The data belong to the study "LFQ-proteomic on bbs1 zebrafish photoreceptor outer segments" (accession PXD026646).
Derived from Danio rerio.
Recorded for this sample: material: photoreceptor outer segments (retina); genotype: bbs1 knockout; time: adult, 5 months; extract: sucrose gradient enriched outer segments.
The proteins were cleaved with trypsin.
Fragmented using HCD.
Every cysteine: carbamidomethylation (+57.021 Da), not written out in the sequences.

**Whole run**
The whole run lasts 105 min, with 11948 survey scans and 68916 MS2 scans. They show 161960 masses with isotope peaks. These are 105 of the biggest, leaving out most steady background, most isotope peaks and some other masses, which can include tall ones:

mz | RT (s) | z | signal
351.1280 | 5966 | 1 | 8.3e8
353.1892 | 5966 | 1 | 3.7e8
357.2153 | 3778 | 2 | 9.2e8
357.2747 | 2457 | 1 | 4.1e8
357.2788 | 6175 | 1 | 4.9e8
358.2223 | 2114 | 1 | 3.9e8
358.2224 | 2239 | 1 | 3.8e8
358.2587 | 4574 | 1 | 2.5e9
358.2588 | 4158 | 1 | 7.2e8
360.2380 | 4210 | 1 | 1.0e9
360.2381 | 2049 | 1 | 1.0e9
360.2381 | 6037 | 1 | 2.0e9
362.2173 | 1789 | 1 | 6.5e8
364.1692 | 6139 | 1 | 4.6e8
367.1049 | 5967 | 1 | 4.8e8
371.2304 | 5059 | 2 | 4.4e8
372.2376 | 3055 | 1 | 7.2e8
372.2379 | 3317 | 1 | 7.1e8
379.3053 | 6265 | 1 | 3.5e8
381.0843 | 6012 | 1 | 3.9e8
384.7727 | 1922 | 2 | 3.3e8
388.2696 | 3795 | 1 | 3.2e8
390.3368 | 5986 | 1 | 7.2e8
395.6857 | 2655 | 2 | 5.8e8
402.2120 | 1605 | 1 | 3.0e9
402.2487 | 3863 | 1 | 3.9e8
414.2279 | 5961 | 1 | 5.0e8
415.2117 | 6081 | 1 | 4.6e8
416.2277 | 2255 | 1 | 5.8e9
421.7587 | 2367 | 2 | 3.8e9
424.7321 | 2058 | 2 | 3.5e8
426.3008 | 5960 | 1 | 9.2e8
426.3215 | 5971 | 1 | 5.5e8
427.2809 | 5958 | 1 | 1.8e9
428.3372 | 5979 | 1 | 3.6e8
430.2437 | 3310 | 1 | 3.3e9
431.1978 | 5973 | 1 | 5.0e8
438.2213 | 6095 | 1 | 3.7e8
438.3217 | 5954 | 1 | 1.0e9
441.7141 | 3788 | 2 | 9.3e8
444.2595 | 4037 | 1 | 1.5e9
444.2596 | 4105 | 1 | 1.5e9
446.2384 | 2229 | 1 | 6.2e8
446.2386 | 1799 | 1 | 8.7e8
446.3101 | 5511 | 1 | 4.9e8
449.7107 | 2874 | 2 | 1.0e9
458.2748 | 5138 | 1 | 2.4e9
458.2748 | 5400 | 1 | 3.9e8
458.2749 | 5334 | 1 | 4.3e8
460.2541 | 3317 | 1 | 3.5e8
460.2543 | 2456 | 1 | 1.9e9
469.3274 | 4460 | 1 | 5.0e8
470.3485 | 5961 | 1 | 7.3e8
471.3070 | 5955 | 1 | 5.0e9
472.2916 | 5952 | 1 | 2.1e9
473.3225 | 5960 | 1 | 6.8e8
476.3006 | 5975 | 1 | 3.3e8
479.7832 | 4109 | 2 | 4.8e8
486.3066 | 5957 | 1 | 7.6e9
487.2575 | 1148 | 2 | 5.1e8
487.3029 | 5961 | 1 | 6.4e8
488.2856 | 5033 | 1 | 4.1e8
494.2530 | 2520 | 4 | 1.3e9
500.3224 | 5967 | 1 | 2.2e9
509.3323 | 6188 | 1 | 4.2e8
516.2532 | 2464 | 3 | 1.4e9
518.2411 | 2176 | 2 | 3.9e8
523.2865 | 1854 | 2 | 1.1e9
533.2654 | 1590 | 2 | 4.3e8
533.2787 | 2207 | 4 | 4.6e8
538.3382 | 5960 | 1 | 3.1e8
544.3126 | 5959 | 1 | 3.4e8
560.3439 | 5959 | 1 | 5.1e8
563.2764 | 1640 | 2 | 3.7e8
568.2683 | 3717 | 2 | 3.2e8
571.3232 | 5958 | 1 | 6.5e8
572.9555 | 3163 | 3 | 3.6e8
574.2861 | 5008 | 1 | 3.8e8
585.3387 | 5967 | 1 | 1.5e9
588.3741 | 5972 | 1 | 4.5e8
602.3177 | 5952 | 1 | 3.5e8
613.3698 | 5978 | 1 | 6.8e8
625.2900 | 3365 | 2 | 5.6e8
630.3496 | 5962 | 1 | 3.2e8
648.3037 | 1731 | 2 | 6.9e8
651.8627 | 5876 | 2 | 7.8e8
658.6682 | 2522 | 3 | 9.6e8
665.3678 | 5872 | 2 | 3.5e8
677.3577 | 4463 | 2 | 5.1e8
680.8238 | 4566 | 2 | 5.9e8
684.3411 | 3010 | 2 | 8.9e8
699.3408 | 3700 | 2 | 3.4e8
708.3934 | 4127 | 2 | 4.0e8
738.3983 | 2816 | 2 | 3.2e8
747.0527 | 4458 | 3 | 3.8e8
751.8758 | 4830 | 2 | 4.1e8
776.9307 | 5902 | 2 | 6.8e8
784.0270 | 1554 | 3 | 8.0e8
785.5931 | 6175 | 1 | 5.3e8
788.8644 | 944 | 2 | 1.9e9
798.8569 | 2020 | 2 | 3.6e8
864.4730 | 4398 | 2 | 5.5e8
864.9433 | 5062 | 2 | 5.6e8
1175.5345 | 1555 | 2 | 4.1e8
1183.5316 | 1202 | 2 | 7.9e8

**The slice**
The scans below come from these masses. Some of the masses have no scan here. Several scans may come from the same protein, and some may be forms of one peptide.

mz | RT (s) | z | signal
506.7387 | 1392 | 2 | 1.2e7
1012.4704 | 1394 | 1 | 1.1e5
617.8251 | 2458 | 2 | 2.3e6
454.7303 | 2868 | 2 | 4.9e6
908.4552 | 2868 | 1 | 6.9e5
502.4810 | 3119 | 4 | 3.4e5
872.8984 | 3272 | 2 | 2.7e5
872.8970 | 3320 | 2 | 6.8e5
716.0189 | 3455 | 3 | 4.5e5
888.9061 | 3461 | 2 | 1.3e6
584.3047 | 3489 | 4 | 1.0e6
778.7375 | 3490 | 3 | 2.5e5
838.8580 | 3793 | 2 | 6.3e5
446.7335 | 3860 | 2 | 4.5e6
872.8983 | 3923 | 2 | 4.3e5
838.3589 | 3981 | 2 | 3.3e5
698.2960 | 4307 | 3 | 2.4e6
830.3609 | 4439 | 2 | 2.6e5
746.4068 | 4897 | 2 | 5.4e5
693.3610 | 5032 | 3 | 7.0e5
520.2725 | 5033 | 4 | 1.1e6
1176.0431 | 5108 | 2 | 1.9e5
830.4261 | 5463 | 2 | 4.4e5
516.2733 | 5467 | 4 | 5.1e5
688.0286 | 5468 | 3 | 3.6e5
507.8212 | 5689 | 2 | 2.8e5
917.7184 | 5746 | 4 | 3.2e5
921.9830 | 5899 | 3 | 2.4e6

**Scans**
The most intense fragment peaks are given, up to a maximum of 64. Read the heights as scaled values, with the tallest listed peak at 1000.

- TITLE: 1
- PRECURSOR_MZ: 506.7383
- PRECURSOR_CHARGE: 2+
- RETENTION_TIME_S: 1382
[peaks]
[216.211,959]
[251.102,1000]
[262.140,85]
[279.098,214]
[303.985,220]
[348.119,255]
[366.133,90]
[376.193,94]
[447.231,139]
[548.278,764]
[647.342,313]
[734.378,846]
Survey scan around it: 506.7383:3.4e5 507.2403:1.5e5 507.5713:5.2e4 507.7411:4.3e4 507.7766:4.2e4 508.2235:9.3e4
Marked peaks:
m/z 376.193: y3 +NSR
m/z 447.231: y4 +A
m/z 548.278: y5 +T
m/z 647.342: y6 +V
m/z 734.378: y7 +S
m/z 279.098: b2 +DY
m/z 366.133: b3 +S
m/z 348.119: b3-H2O
m/z 251.102: a2
Top hit: DYSVTANSR
Confidence: very high, 99%
Protein: L-lactate dehydrogenase B-A chain (ldhba, Q9PVK4) (or a close relative)

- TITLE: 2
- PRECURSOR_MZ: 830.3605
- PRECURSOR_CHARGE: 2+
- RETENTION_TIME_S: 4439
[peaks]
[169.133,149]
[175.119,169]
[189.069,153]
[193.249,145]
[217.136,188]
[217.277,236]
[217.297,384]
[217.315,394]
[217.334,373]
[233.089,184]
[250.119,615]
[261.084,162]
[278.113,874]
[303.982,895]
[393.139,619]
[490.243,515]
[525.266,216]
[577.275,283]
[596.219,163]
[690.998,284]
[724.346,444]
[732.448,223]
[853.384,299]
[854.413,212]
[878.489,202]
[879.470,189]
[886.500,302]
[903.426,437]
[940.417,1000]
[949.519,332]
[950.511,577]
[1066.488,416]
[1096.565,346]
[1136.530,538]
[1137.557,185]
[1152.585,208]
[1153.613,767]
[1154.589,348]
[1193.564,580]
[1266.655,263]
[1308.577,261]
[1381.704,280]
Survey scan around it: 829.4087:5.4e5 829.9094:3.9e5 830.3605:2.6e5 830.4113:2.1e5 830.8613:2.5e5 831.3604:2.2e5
Marked peaks:
m/z 175.119: y1 +R
m/z 490.243: y4 +PMS
m/z 577.275: y5 +S
m/z 724.346: y6 +F
m/z 853.384: y7 +E
m/z 940.417: y8 +S
m/z 1136.530: y10 +PV
m/z 1193.564: y11 +G
m/z 1308.577: y12 +D
m/z 189.069: b2 +GM
Top hit: GMYDGPVSEFSPMSR
Confidence: very high, 99%
Protein: Dihydropyrimidinase-related protein 3 (dpysl3, Q52PJ5)

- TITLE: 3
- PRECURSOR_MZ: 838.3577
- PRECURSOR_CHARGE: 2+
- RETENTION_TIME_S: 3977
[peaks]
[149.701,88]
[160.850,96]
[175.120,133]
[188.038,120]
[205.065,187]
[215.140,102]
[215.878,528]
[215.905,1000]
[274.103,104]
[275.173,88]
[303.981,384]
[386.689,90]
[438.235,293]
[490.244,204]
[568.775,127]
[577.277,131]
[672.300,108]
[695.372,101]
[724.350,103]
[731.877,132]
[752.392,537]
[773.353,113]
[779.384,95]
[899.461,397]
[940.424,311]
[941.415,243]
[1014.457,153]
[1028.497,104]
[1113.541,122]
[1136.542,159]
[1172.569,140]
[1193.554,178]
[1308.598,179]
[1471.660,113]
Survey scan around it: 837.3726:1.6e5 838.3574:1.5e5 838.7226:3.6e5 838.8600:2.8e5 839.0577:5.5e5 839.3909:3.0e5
Relative to scan 2, the neutral mass is about 15.99 Da heavier. Recurring here: scan 2's y1, y4, y5, y6, y8, y10, y11 and y12. Moved by the same mass: scan 2's b2 to 205.065.
Marked peaks:
m/z 175.120: y1 +R
m/z 490.244: y4 +PMS
m/z 577.277: y5 +S
m/z 724.350: y6 +F
m/z 940.424: y8 +SE
m/z 1136.542: y10 +PV
m/z 568.775: y10++
m/z 1193.554: y11 +G
m/z 1308.598: y12 +D
m/z 1471.660: y13 +Y
m/z 205.065: b2 +GM(ox)
m/z 672.300: b7-CH4SO
Top hit: GM(ox)YDGPVSEFSPMSR
Confidence: very high, 99%
Protein: Dihydropyrimidinase-related protein 3 (dpysl3, Q52PJ5)

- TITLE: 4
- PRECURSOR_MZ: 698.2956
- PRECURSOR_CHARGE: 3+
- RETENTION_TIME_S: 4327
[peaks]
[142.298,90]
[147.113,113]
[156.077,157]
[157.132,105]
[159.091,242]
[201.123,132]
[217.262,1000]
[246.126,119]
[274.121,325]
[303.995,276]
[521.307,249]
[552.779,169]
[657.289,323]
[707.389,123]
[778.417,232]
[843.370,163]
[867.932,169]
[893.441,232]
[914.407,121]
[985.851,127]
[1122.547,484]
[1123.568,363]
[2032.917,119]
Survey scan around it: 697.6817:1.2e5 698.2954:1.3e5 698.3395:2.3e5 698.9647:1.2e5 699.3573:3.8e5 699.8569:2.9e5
Marked peaks: no ion series assigned
Top hit: unknown

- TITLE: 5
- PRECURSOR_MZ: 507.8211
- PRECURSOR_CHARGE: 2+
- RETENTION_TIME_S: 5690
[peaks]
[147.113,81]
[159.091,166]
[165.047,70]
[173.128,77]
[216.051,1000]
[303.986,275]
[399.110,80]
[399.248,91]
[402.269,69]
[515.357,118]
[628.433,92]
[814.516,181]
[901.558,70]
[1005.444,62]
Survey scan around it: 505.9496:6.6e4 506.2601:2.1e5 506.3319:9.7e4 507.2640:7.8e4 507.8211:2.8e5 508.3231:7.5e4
Marked peaks:
m/z 147.113: y1 +K
m/z 402.269: y4 +GVV
m/z 515.357: y5 +I
m/z 628.433: y6 +L
m/z 814.516: y7 +W
m/z 901.558: y8 +S
m/z 399.248: y7-NH3++
m/z 173.128: a2
m/z 159.091: Imm-W
Top hit: LSWLIGVVK
Confidence: very high, 99%
Protein: Uncharacterized protein LOC100332077 isoform 1 precursor (cabz01076234.2, A0AB13A9L4)

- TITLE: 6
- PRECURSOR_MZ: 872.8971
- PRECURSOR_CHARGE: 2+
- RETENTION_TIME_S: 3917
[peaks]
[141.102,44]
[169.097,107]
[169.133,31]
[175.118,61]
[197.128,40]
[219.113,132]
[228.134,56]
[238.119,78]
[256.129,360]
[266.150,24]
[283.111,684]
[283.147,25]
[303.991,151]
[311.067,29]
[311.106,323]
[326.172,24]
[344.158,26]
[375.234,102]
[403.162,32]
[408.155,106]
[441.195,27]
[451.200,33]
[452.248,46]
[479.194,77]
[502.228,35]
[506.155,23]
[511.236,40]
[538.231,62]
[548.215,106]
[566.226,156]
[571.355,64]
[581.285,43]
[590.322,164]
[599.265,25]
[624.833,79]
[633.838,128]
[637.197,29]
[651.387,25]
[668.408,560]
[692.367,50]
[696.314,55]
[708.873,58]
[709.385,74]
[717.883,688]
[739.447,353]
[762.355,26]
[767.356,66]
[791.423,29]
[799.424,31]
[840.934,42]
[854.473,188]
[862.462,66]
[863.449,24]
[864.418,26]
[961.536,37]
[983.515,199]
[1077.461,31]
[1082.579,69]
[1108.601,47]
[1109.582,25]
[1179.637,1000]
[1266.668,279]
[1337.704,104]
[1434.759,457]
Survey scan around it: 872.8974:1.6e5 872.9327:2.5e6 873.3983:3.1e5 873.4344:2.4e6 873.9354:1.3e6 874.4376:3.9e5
Marked peaks:
m/z 692.367: y7
m/z 791.423: y8 +V
m/z 862.462: y9 +A
m/z 961.536: y10 +V
m/z 1108.601: y11 +F
m/z 637.197: b5
Top hit: MDENM(ox)FVAVTSTNAAK
Confidence: low, 60%
Other contenders: M(ox)DENMFVAVTSTNAAK - very low, 30%
Positional isomers that this scan does not fully resolve.
Protein: Dihydropyrimidinase-related protein 3 (dpysl3, Q52PJ5)
Probable co-eluting peptide: M(ox)YPASPVEDAPPVSLR [z=2] - y1 175.118, b2 311.106, y3 375.234, b4 479.194, b5 566.226, y5 571.355, y6 668.408, y7 739.447, b7 762.355, y8 854.473, y9 983.515, b10 1077.461, y10 1082.579, y11 1179.637, y12 1266.668, y13 1337.704, y14 1434.759

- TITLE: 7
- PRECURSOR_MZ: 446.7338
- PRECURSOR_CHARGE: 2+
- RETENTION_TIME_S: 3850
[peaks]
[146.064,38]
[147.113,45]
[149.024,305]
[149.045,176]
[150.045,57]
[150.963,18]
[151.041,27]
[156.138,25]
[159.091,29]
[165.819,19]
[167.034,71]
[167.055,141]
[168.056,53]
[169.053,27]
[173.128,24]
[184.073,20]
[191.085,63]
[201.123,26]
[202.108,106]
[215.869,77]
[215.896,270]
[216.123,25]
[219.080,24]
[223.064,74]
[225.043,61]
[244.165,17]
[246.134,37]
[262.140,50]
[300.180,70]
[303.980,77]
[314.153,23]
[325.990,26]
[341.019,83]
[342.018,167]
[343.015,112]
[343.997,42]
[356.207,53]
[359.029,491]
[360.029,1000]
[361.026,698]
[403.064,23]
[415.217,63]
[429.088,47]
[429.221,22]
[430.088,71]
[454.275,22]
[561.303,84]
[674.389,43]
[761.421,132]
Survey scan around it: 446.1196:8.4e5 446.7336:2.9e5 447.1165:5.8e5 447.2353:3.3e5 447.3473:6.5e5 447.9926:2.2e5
Marked peaks:
m/z 147.113: y1 +K
m/z 262.140: y2 +D
m/z 561.303: y4 +IW
m/z 674.389: y5 +I
m/z 761.421: y6 +S
m/z 219.080: b2 +MS
m/z 314.153: b3-H2O
m/z 191.085: a2
m/z 159.091: Imm-W
Top hit: MSIIWDK
Confidence: high, 90%
Protein: Dihydropyrimidinase-related protein 3 (dpysl3, Q52PJ5)

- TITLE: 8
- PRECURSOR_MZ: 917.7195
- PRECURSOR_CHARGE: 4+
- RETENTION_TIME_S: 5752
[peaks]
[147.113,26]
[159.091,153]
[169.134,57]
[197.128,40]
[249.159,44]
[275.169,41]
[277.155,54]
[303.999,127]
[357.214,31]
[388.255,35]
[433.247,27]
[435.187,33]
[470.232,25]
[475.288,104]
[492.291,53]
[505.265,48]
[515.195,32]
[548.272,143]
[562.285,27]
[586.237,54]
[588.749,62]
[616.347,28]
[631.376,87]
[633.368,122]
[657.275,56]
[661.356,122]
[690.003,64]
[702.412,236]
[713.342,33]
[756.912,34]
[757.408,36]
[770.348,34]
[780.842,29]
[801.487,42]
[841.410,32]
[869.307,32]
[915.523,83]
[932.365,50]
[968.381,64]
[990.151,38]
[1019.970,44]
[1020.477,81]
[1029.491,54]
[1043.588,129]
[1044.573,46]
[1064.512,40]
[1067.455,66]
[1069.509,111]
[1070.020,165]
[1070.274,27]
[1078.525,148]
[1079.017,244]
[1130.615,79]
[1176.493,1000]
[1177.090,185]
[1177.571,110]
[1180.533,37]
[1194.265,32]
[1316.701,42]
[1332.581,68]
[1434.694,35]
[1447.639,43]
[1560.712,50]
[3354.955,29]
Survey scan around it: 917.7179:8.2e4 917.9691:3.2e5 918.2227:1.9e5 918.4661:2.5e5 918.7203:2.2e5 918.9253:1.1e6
Marked peaks:
m/z 147.113: y1 +K
m/z 275.169: y2 +Q
m/z 388.255: y3 +L
m/z 475.288: y4 +S
m/z 631.376: y6 +GV
m/z 702.412: y7 +A
m/z 801.487: y8 +V
m/z 915.523: y9 +N
m/z 1043.588: y11 +GA
m/z 1130.615: y12 +S
m/z 1316.701: y13 +W
m/z 756.912: y15++ +PV
m/z 492.291: b5
m/z 1078.525: b21++
m/z 1019.970: b20-H2O++
m/z 1020.477: b20-NH3++
m/z 1069.509: b21-H2O++
m/z 1070.020: b21-NH3++
m/z 357.214: GVSL internal
m/z 159.091: Imm-W
m/z 757.408: y15++ isotope
Top hit: LGIHASSFNGYILGEHGDTSVPVWSGANVAGVSLQK
Confidence: high, 90%
Protein: L-lactate dehydrogenase B-A chain (ldhba, Q9PVK4)

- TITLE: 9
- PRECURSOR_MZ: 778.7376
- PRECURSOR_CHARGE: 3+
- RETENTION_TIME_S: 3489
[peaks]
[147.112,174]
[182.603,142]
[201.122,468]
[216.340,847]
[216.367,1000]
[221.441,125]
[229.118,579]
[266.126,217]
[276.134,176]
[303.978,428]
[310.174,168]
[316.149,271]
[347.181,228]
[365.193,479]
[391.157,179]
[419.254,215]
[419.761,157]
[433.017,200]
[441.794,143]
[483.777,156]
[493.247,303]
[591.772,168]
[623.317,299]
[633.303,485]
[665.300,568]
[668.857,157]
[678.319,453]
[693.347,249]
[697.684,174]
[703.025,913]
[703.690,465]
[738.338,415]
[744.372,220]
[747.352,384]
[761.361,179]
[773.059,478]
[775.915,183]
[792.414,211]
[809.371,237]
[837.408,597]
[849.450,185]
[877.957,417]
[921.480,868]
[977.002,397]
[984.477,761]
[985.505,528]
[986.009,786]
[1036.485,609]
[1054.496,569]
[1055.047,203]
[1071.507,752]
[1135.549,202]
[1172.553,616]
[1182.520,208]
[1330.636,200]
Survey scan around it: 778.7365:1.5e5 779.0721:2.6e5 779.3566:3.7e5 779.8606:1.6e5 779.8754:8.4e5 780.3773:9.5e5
Marked peaks:
m/z 419.254: y8++
m/z 483.777: y9++ +E
m/z 668.857: y13++
m/z 775.915: y15++ +TL
m/z 849.450: y16++ +F
m/z 877.957: y17++ +G
m/z 921.480: y18++ +S
m/z 985.505: y19++ +Q
m/z 703.025: y20+++ +H
m/z 365.193: b3 +NLH
m/z 493.247: b4 +Q
m/z 977.002: y19-NH3++
m/z 347.181: b3-H2O
m/z 773.059: precursor-NH3+++
m/z 986.009: y19++ isotope
Top hit: NLHQSGFTLSGPEEAPIRPAGR
Confidence: high, 90%
Protein: Dihydropyrimidinase-related protein 3 (dpysl3, Q52PJ5)

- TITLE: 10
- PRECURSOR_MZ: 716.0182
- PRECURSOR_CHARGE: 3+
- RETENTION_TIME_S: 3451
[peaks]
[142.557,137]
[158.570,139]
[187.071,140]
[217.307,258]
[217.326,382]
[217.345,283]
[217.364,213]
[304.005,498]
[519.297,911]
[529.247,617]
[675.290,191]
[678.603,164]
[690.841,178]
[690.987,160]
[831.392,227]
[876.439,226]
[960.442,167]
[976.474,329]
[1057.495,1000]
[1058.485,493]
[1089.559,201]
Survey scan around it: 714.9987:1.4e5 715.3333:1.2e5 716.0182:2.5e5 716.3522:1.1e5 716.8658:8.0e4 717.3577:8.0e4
Marked peaks:
m/z 831.392: y8
m/z 960.442: y9 +E
m/z 1057.495: y10 +P
m/z 529.247: y10++
m/z 976.474: b9
m/z 1089.559: b10 +I
Top hit: AIGKDDFTQIPEGVNGAEER
Confidence: low, 60%
Other contenders: something else - low, 40%
Protein: Dihydropyrimidinase-related protein 3 (dpysl3, Q52PJ5), if the peptide is right

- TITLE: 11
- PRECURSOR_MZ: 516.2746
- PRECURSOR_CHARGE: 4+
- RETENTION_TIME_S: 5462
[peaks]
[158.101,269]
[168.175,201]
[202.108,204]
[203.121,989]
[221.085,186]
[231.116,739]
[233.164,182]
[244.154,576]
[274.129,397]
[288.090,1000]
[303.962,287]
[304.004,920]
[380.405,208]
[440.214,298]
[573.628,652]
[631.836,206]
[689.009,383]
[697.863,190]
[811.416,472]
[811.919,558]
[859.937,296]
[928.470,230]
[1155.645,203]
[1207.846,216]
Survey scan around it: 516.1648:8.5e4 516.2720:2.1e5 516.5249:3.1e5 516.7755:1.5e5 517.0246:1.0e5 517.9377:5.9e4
Marked peaks:
m/z 928.470: y7
m/z 697.863: y11++
m/z 811.416: y14++ +GGI
m/z 859.937: y15++ +P
m/z 573.628: y15+++
m/z 231.116: b2 +MV
m/z 631.836: y10-NH3++
m/z 203.121: a2
m/z 440.214: PGGID internal
m/z 811.919: y14++ isotope
Top hit: MVIPGGIDIHTHLQMPFR
Confidence: high, 90%
Protein: Dihydropyrimidinase-related protein 3 (dpysl3, Q52PJ5)

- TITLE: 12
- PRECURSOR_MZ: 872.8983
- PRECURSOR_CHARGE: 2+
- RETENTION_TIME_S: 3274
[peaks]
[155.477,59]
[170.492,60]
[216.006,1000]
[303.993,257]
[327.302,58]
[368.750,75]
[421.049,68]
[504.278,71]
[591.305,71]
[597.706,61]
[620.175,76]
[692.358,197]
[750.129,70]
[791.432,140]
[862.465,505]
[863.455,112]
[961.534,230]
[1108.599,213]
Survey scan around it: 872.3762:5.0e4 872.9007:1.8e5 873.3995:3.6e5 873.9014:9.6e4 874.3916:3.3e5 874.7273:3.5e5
Marked peaks:
m/z 504.278: y5
m/z 591.305: y6 +S
m/z 692.358: y7 +T
m/z 791.432: y8 +V
m/z 862.465: y9 +A
m/z 961.534: y10 +V
m/z 1108.599: y11 +F
m/z 620.175: b5-NH3
Top hit: MDENM(ox)FVAVTSTNAAK
Confidence: low, 50%
Other contenders: M(ox)DENMFVAVTSTNAAK - low, 40%
Positional isomers that this scan does not fully resolve.
Protein: Dihydropyrimidinase-related protein 3 (dpysl3, Q52PJ5)

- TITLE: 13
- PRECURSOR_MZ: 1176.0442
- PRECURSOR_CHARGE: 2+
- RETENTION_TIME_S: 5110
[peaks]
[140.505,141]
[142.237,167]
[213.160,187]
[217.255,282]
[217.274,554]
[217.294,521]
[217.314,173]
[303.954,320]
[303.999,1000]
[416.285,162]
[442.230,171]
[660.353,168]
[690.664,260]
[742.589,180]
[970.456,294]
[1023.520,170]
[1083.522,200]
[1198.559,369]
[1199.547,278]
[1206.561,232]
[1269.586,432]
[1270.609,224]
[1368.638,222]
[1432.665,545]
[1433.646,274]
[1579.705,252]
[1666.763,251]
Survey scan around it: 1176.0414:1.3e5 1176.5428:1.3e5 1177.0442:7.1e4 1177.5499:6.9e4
Marked peaks:
m/z 416.285: y4
m/z 660.353: y6 +ED
m/z 970.456: y8 +YM(ox)
m/z 1083.522: y9 +I
m/z 1198.559: y10 +D
m/z 1269.586: y11 +A
m/z 1432.665: y12 +Y
m/z 1579.705: y13 +F
m/z 1666.763: y14 +S
m/z 213.160: b2 +IV
m/z 442.230: b4 +ND
Top hit: IVNDDQSFYADIYM(ox)EDGVIK
Confidence: very high, 99%
Protein: Dihydropyrimidinase-related protein 3 (dpysl3, Q52PJ5)

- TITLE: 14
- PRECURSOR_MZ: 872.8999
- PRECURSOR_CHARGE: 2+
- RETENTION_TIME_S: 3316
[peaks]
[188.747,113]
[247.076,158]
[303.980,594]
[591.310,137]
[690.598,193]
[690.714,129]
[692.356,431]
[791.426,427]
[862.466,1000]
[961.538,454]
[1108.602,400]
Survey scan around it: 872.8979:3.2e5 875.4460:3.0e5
Marked peaks:
m/z 591.310: y6
m/z 692.356: y7 +T
m/z 791.426: y8 +V
m/z 862.466: y9 +A
m/z 961.538: y10 +V
m/z 1108.602: y11 +F
m/z 247.076: b2 +MD
Top hit: MDENM(ox)FVAVTSTNAAK
Confidence: high, 85%
Other contenders: M(ox)DENMFVAVTSTNAAK - very low, 5%
Positional isomers that this scan does not fully resolve.
Protein: Dihydropyrimidinase-related protein 3 (dpysl3, Q52PJ5)

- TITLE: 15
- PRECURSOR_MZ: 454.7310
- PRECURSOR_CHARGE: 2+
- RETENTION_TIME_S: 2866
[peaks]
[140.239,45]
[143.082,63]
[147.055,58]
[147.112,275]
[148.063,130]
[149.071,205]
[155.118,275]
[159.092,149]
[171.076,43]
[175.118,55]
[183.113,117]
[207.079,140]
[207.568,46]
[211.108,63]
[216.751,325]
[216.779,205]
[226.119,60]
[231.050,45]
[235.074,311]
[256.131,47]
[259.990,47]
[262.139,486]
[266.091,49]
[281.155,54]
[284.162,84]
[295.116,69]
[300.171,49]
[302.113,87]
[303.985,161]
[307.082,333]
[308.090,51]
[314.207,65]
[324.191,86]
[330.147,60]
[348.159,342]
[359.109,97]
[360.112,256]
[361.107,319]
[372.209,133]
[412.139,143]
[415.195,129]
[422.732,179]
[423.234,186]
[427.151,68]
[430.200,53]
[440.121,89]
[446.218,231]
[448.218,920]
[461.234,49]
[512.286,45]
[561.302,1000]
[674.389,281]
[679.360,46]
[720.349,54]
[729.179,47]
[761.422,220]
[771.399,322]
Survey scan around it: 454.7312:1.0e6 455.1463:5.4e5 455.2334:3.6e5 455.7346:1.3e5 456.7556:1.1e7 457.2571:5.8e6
Compared with scan 7, this peptide measures about 15.99 Da heavier. Recurring here: scan 7's y1, y2, y4, y5 and y6. Shifted by that mass: that scan's b2 to 235.074.
Marked peaks:
m/z 147.112: y1 +K
m/z 262.139: y2 +D
m/z 448.218: y3 +W
m/z 561.302: y4 +I
m/z 281.155: y4++
m/z 674.389: y5 +I
m/z 761.422: y6 +S
m/z 235.074: b2 +M(ox)S
m/z 348.159: b3 +I
m/z 372.209: y6-H2O++
m/z 171.076: b2-CH4SO
m/z 284.162: b3-CH4SO
m/z 330.147: b3-H2O
m/z 207.079: a2
m/z 422.732: precursor-CH4SO++
m/z 446.218: precursor-NH3++
m/z 300.171: IW internal
m/z 302.113: WD internal
m/z 314.207: SII internal
m/z 415.195: IWD internal
m/z 159.092: Imm-W
m/z 423.234: precursor-CH4SO++ isotope
Top hit: M(ox)SIIWDK
Confidence: very high, 99%
Protein: Dihydropyrimidinase-related protein 3 (dpysl3, Q52PJ5)

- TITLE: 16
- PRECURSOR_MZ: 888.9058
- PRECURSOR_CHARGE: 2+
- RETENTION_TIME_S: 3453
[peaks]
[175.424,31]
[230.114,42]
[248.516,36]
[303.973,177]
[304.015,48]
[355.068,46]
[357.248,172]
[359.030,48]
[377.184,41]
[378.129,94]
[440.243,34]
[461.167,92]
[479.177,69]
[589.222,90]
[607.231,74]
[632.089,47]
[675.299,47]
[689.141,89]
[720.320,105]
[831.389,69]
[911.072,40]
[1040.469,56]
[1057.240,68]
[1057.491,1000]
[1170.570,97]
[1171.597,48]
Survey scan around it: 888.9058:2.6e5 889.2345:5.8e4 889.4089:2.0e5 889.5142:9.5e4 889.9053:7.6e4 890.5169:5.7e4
Marked peaks:
m/z 675.299: y6
m/z 831.389: y8 +GV
m/z 1057.491: y10 +PE
m/z 1170.570: y11 +I
m/z 378.129: b3 +DDF
m/z 479.177: b4 +T
m/z 607.231: b5 +Q
m/z 720.320: b6 +I
m/z 1040.469: y10-NH3
m/z 461.167: b4-H2O
m/z 589.222: b5-H2O
m/z 230.114: TQ internal
m/z 377.184: FTQ internal
Top hit: DDFTQIPEGVNGAEER
Confidence: high, 90%
Protein: Dihydropyrimidinase-related protein 3 (dpysl3, Q52PJ5)

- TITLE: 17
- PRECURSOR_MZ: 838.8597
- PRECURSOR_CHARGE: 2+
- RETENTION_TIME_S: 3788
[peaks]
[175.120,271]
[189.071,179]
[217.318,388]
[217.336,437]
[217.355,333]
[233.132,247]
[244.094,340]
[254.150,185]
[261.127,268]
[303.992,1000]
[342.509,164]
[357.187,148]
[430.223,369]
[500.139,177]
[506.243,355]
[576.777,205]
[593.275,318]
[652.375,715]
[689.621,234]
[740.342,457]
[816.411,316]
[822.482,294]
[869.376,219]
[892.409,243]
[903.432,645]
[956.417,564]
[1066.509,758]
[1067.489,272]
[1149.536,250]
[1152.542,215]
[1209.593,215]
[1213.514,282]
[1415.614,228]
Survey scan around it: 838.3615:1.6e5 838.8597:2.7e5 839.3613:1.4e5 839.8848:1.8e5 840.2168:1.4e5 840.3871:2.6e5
Marked peaks:
m/z 175.120: y1 +R
m/z 506.243: y4 +PM(ox)S
m/z 593.275: y5 +S
m/z 740.342: y6 +F
m/z 869.376: y7 +E
m/z 956.417: y8 +S
m/z 1152.542: y10 +PV
m/z 576.777: y10++
m/z 189.071: b2 +GM
m/z 254.150: GPV internal
Top hit: GMYDGPVSEFSPM(ox)SR via the M+1 peak
Confidence: very high, 99%
Protein: Dihydropyrimidinase-related protein 3 (dpysl3, Q52PJ5)

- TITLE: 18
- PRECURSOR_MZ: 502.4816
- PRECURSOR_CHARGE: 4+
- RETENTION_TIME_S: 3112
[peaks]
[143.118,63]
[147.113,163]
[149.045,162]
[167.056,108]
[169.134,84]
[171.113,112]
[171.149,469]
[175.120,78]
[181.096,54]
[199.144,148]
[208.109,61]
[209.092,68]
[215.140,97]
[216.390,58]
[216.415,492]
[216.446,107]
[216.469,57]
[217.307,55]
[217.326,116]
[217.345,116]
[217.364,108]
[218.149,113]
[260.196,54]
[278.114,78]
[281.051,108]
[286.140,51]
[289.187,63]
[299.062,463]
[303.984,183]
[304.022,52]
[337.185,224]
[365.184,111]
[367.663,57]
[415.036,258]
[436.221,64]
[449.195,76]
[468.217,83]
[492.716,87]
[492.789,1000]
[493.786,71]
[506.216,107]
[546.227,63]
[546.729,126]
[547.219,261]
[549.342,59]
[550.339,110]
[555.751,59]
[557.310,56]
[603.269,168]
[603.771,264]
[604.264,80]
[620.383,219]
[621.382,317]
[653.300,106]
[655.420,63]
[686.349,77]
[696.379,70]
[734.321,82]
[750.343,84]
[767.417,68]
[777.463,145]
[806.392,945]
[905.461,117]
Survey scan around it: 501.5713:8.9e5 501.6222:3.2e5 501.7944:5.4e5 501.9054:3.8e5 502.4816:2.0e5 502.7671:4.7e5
Marked peaks:
m/z 175.120: y1 +R
m/z 750.343: y6
m/z 734.321: b7
m/z 367.663: b7++
m/z 449.195: b8++ +Y
m/z 506.216: b9++ +N
m/z 555.751: b10++ +V
m/z 686.349: y6-CH4SO
Top hit: THHSAAEYNVFEGM(ox)ELR
Confidence: high, 90%
Protein: Dihydropyrimidinase-related protein 3 (dpysl3, Q52PJ5)

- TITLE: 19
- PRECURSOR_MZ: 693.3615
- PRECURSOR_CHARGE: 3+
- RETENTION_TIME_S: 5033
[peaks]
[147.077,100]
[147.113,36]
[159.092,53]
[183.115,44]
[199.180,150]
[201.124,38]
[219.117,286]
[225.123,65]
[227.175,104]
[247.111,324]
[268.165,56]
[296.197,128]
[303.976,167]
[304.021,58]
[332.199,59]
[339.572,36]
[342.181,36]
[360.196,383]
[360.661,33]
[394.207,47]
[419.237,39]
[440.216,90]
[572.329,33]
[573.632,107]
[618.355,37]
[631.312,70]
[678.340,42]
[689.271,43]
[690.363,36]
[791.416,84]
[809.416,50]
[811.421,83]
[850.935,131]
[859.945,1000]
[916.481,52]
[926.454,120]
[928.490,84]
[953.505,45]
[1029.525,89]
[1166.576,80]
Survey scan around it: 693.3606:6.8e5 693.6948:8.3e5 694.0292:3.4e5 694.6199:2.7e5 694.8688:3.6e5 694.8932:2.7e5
Compared with scan 11, the neutral mass is about 15.99 Da heavier. Recurring here: scan 11's y7, y14++, y15++ and y15+++. Shifted by that mass: that scan's b2 to 247.111.
Marked peaks:
m/z 419.237: y3 +PFR
m/z 678.340: y5 +QM
m/z 791.416: y6 +L
m/z 928.490: y7 +H
m/z 1029.525: y8 +T
m/z 1166.576: y9 +H
m/z 811.421: y14++
m/z 859.945: y15++ +P
m/z 573.632: y15+++
m/z 916.481: y16++ +I
m/z 247.111: b2 +M(ox)V
m/z 360.196: b3 +I
m/z 850.935: y15-H2O++
m/z 296.197: b3-CH4SO
m/z 342.181: b3-H2O
m/z 219.117: a2
m/z 332.199: a3
m/z 268.165: IPG internal
m/z 440.216: PGGID internal
Top hit: M(ox)VIPGGIDIHTHLQMPFR
Confidence: very high, 99%
Protein: Dihydropyrimidinase-related protein 3 (dpysl3, Q52PJ5)

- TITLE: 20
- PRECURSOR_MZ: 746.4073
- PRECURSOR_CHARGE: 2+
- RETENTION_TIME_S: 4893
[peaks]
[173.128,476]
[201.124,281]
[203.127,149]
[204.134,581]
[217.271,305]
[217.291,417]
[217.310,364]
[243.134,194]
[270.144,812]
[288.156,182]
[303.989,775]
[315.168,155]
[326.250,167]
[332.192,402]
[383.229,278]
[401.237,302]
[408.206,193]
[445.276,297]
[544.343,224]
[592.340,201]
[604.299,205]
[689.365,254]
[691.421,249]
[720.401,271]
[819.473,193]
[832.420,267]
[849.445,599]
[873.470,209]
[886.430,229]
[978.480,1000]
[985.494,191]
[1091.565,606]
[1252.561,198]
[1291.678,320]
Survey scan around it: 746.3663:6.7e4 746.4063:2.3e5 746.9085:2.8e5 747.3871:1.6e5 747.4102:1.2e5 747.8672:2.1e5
Marked peaks:
m/z 204.134: y2 +GK
m/z 332.192: y3 +Q
m/z 445.276: y4 +L
m/z 592.340: y5 +F
m/z 720.401: y6 +Q
m/z 849.445: y7 +E
m/z 978.480: y8 +E
m/z 1091.565: y9 +L
m/z 1291.678: y11 +SL
m/z 201.124: b2 +IS
m/z 288.156: b3 +S
m/z 401.237: b4 +L
m/z 315.168: y3-NH3
m/z 832.420: y7-NH3
m/z 270.144: b3-H2O
m/z 383.229: b4-H2O
m/z 173.128: a2
m/z 243.134: LE internal
Top hit: ISSLLEEQFLQGK
Confidence: very high, 99%
Protein: a variant or close relative of Small ribosomal subunit protein eS8 (rps8, P62247)

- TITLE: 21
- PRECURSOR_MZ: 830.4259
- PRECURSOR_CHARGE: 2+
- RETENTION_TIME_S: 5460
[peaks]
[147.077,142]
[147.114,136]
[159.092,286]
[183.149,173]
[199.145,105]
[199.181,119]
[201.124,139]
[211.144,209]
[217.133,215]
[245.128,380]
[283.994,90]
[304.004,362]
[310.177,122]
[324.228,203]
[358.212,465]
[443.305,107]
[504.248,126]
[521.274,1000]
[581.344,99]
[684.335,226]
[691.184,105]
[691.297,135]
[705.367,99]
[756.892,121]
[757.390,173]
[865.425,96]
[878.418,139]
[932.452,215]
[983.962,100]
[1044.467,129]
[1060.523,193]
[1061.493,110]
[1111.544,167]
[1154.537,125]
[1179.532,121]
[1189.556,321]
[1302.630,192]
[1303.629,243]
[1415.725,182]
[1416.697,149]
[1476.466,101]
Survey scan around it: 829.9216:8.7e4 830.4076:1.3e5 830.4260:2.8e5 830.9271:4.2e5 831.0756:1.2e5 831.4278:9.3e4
Marked peaks:
m/z 147.114: y1 +K
m/z 310.177: y2 +Y
m/z 521.274: y4 +PN
m/z 684.335: y5 +Y
m/z 932.452: y7 +TF
m/z 1060.523: y8 +Q
m/z 1189.556: y9 +E
m/z 1302.630: y10 +I
m/z 1415.725: y11 +L
m/z 756.892: y12++ +P
m/z 245.128: b2 +FP
m/z 358.212: b3 +L
m/z 504.248: y4-NH3
m/z 217.133: a2
m/z 183.149: PL-CO internal
m/z 211.144: PL internal
m/z 324.228: PLI internal
m/z 757.390: y12++ isotope
m/z 1303.629: y10 isotope
Top hit: FPLIEQTFYPNYK
Confidence: very high, 99%
Protein: Synapsin IIa (syn2a, F1R0A8)

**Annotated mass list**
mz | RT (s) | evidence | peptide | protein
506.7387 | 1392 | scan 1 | DYSVTANSR | ldhba (or a close relative)
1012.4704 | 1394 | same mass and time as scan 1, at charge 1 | DYSVTANSR | ldhba (or a close relative)
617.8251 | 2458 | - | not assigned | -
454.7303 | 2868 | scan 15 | M(ox)SIIWDK | dpysl3
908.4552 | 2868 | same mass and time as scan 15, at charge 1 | M(ox)SIIWDK | dpysl3
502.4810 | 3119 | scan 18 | THHSAAEYNVFEGM(ox)ELR | dpysl3
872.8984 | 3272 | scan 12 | MDENM(ox)FVAVTSTNAAK (site uncertain) | dpysl3
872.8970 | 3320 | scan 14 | MDENM(ox)FVAVTSTNAAK (site uncertain) | dpysl3
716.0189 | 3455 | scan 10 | AIGKDDFTQIPEGVNGAEER (uncertain) | dpysl3, if the peptide is right
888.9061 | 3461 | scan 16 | DDFTQIPEGVNGAEER | dpysl3
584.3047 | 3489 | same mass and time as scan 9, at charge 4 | NLHQSGFTLSGPEEAPIRPAGR | dpysl3
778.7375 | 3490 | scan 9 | NLHQSGFTLSGPEEAPIRPAGR | dpysl3
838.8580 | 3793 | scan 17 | GMYDGPVSEFSPM(ox)SR via the M+1 peak | dpysl3
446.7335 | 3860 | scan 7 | MSIIWDK | dpysl3
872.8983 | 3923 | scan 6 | MDENM(ox)FVAVTSTNAAK (site uncertain) | dpysl3
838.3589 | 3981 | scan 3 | GM(ox)YDGPVSEFSPMSR | dpysl3
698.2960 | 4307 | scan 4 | not assigned | -
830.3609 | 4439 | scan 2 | GMYDGPVSEFSPMSR | dpysl3
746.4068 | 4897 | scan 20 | ISSLLEEQFLQGK | a variant or close relative of rps8
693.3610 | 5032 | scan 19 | M(ox)VIPGGIDIHTHLQMPFR | dpysl3
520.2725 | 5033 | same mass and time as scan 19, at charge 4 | M(ox)VIPGGIDIHTHLQMPFR | dpysl3
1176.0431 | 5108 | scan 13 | IVNDDQSFYADIYM(ox)EDGVIK | dpysl3
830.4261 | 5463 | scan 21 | FPLIEQTFYPNYK | syn2a
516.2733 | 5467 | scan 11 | MVIPGGIDIHTHLQMPFR | dpysl3
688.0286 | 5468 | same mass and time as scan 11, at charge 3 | MVIPGGIDIHTHLQMPFR | dpysl3
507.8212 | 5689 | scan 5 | LSWLIGVVK | Uncharacterized protein LOC100332077 isoform 1 precursor (A0AB13A9L4)
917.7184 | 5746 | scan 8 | LGIHASSFNGYILGEHGDTSVPVWSGANVAGVSLQK | ldhba
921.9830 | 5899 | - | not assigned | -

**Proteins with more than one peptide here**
- Scans 1 and 8: 2 peptides of L-lactate dehydrogenase B-A chain (ldhba, Q9PVK4). These scans cover residues 83-91 and 179-214 of its 334 residues. 1 of the peptides could also come from a close relative.
- Scans 2, 3, 6, 7, 9, 11, 12, 13, 14, 15, 16, 17, 18 and 19: 8 peptides of Dihydropyrimidinase-related protein 3 (dpysl3, Q52PJ5). These scans cover residues 24-43, 64-81, 346-368, 375-390, 424-440, 497-511 and 530-551 of its 567 residues. Scan 10 may belong here too.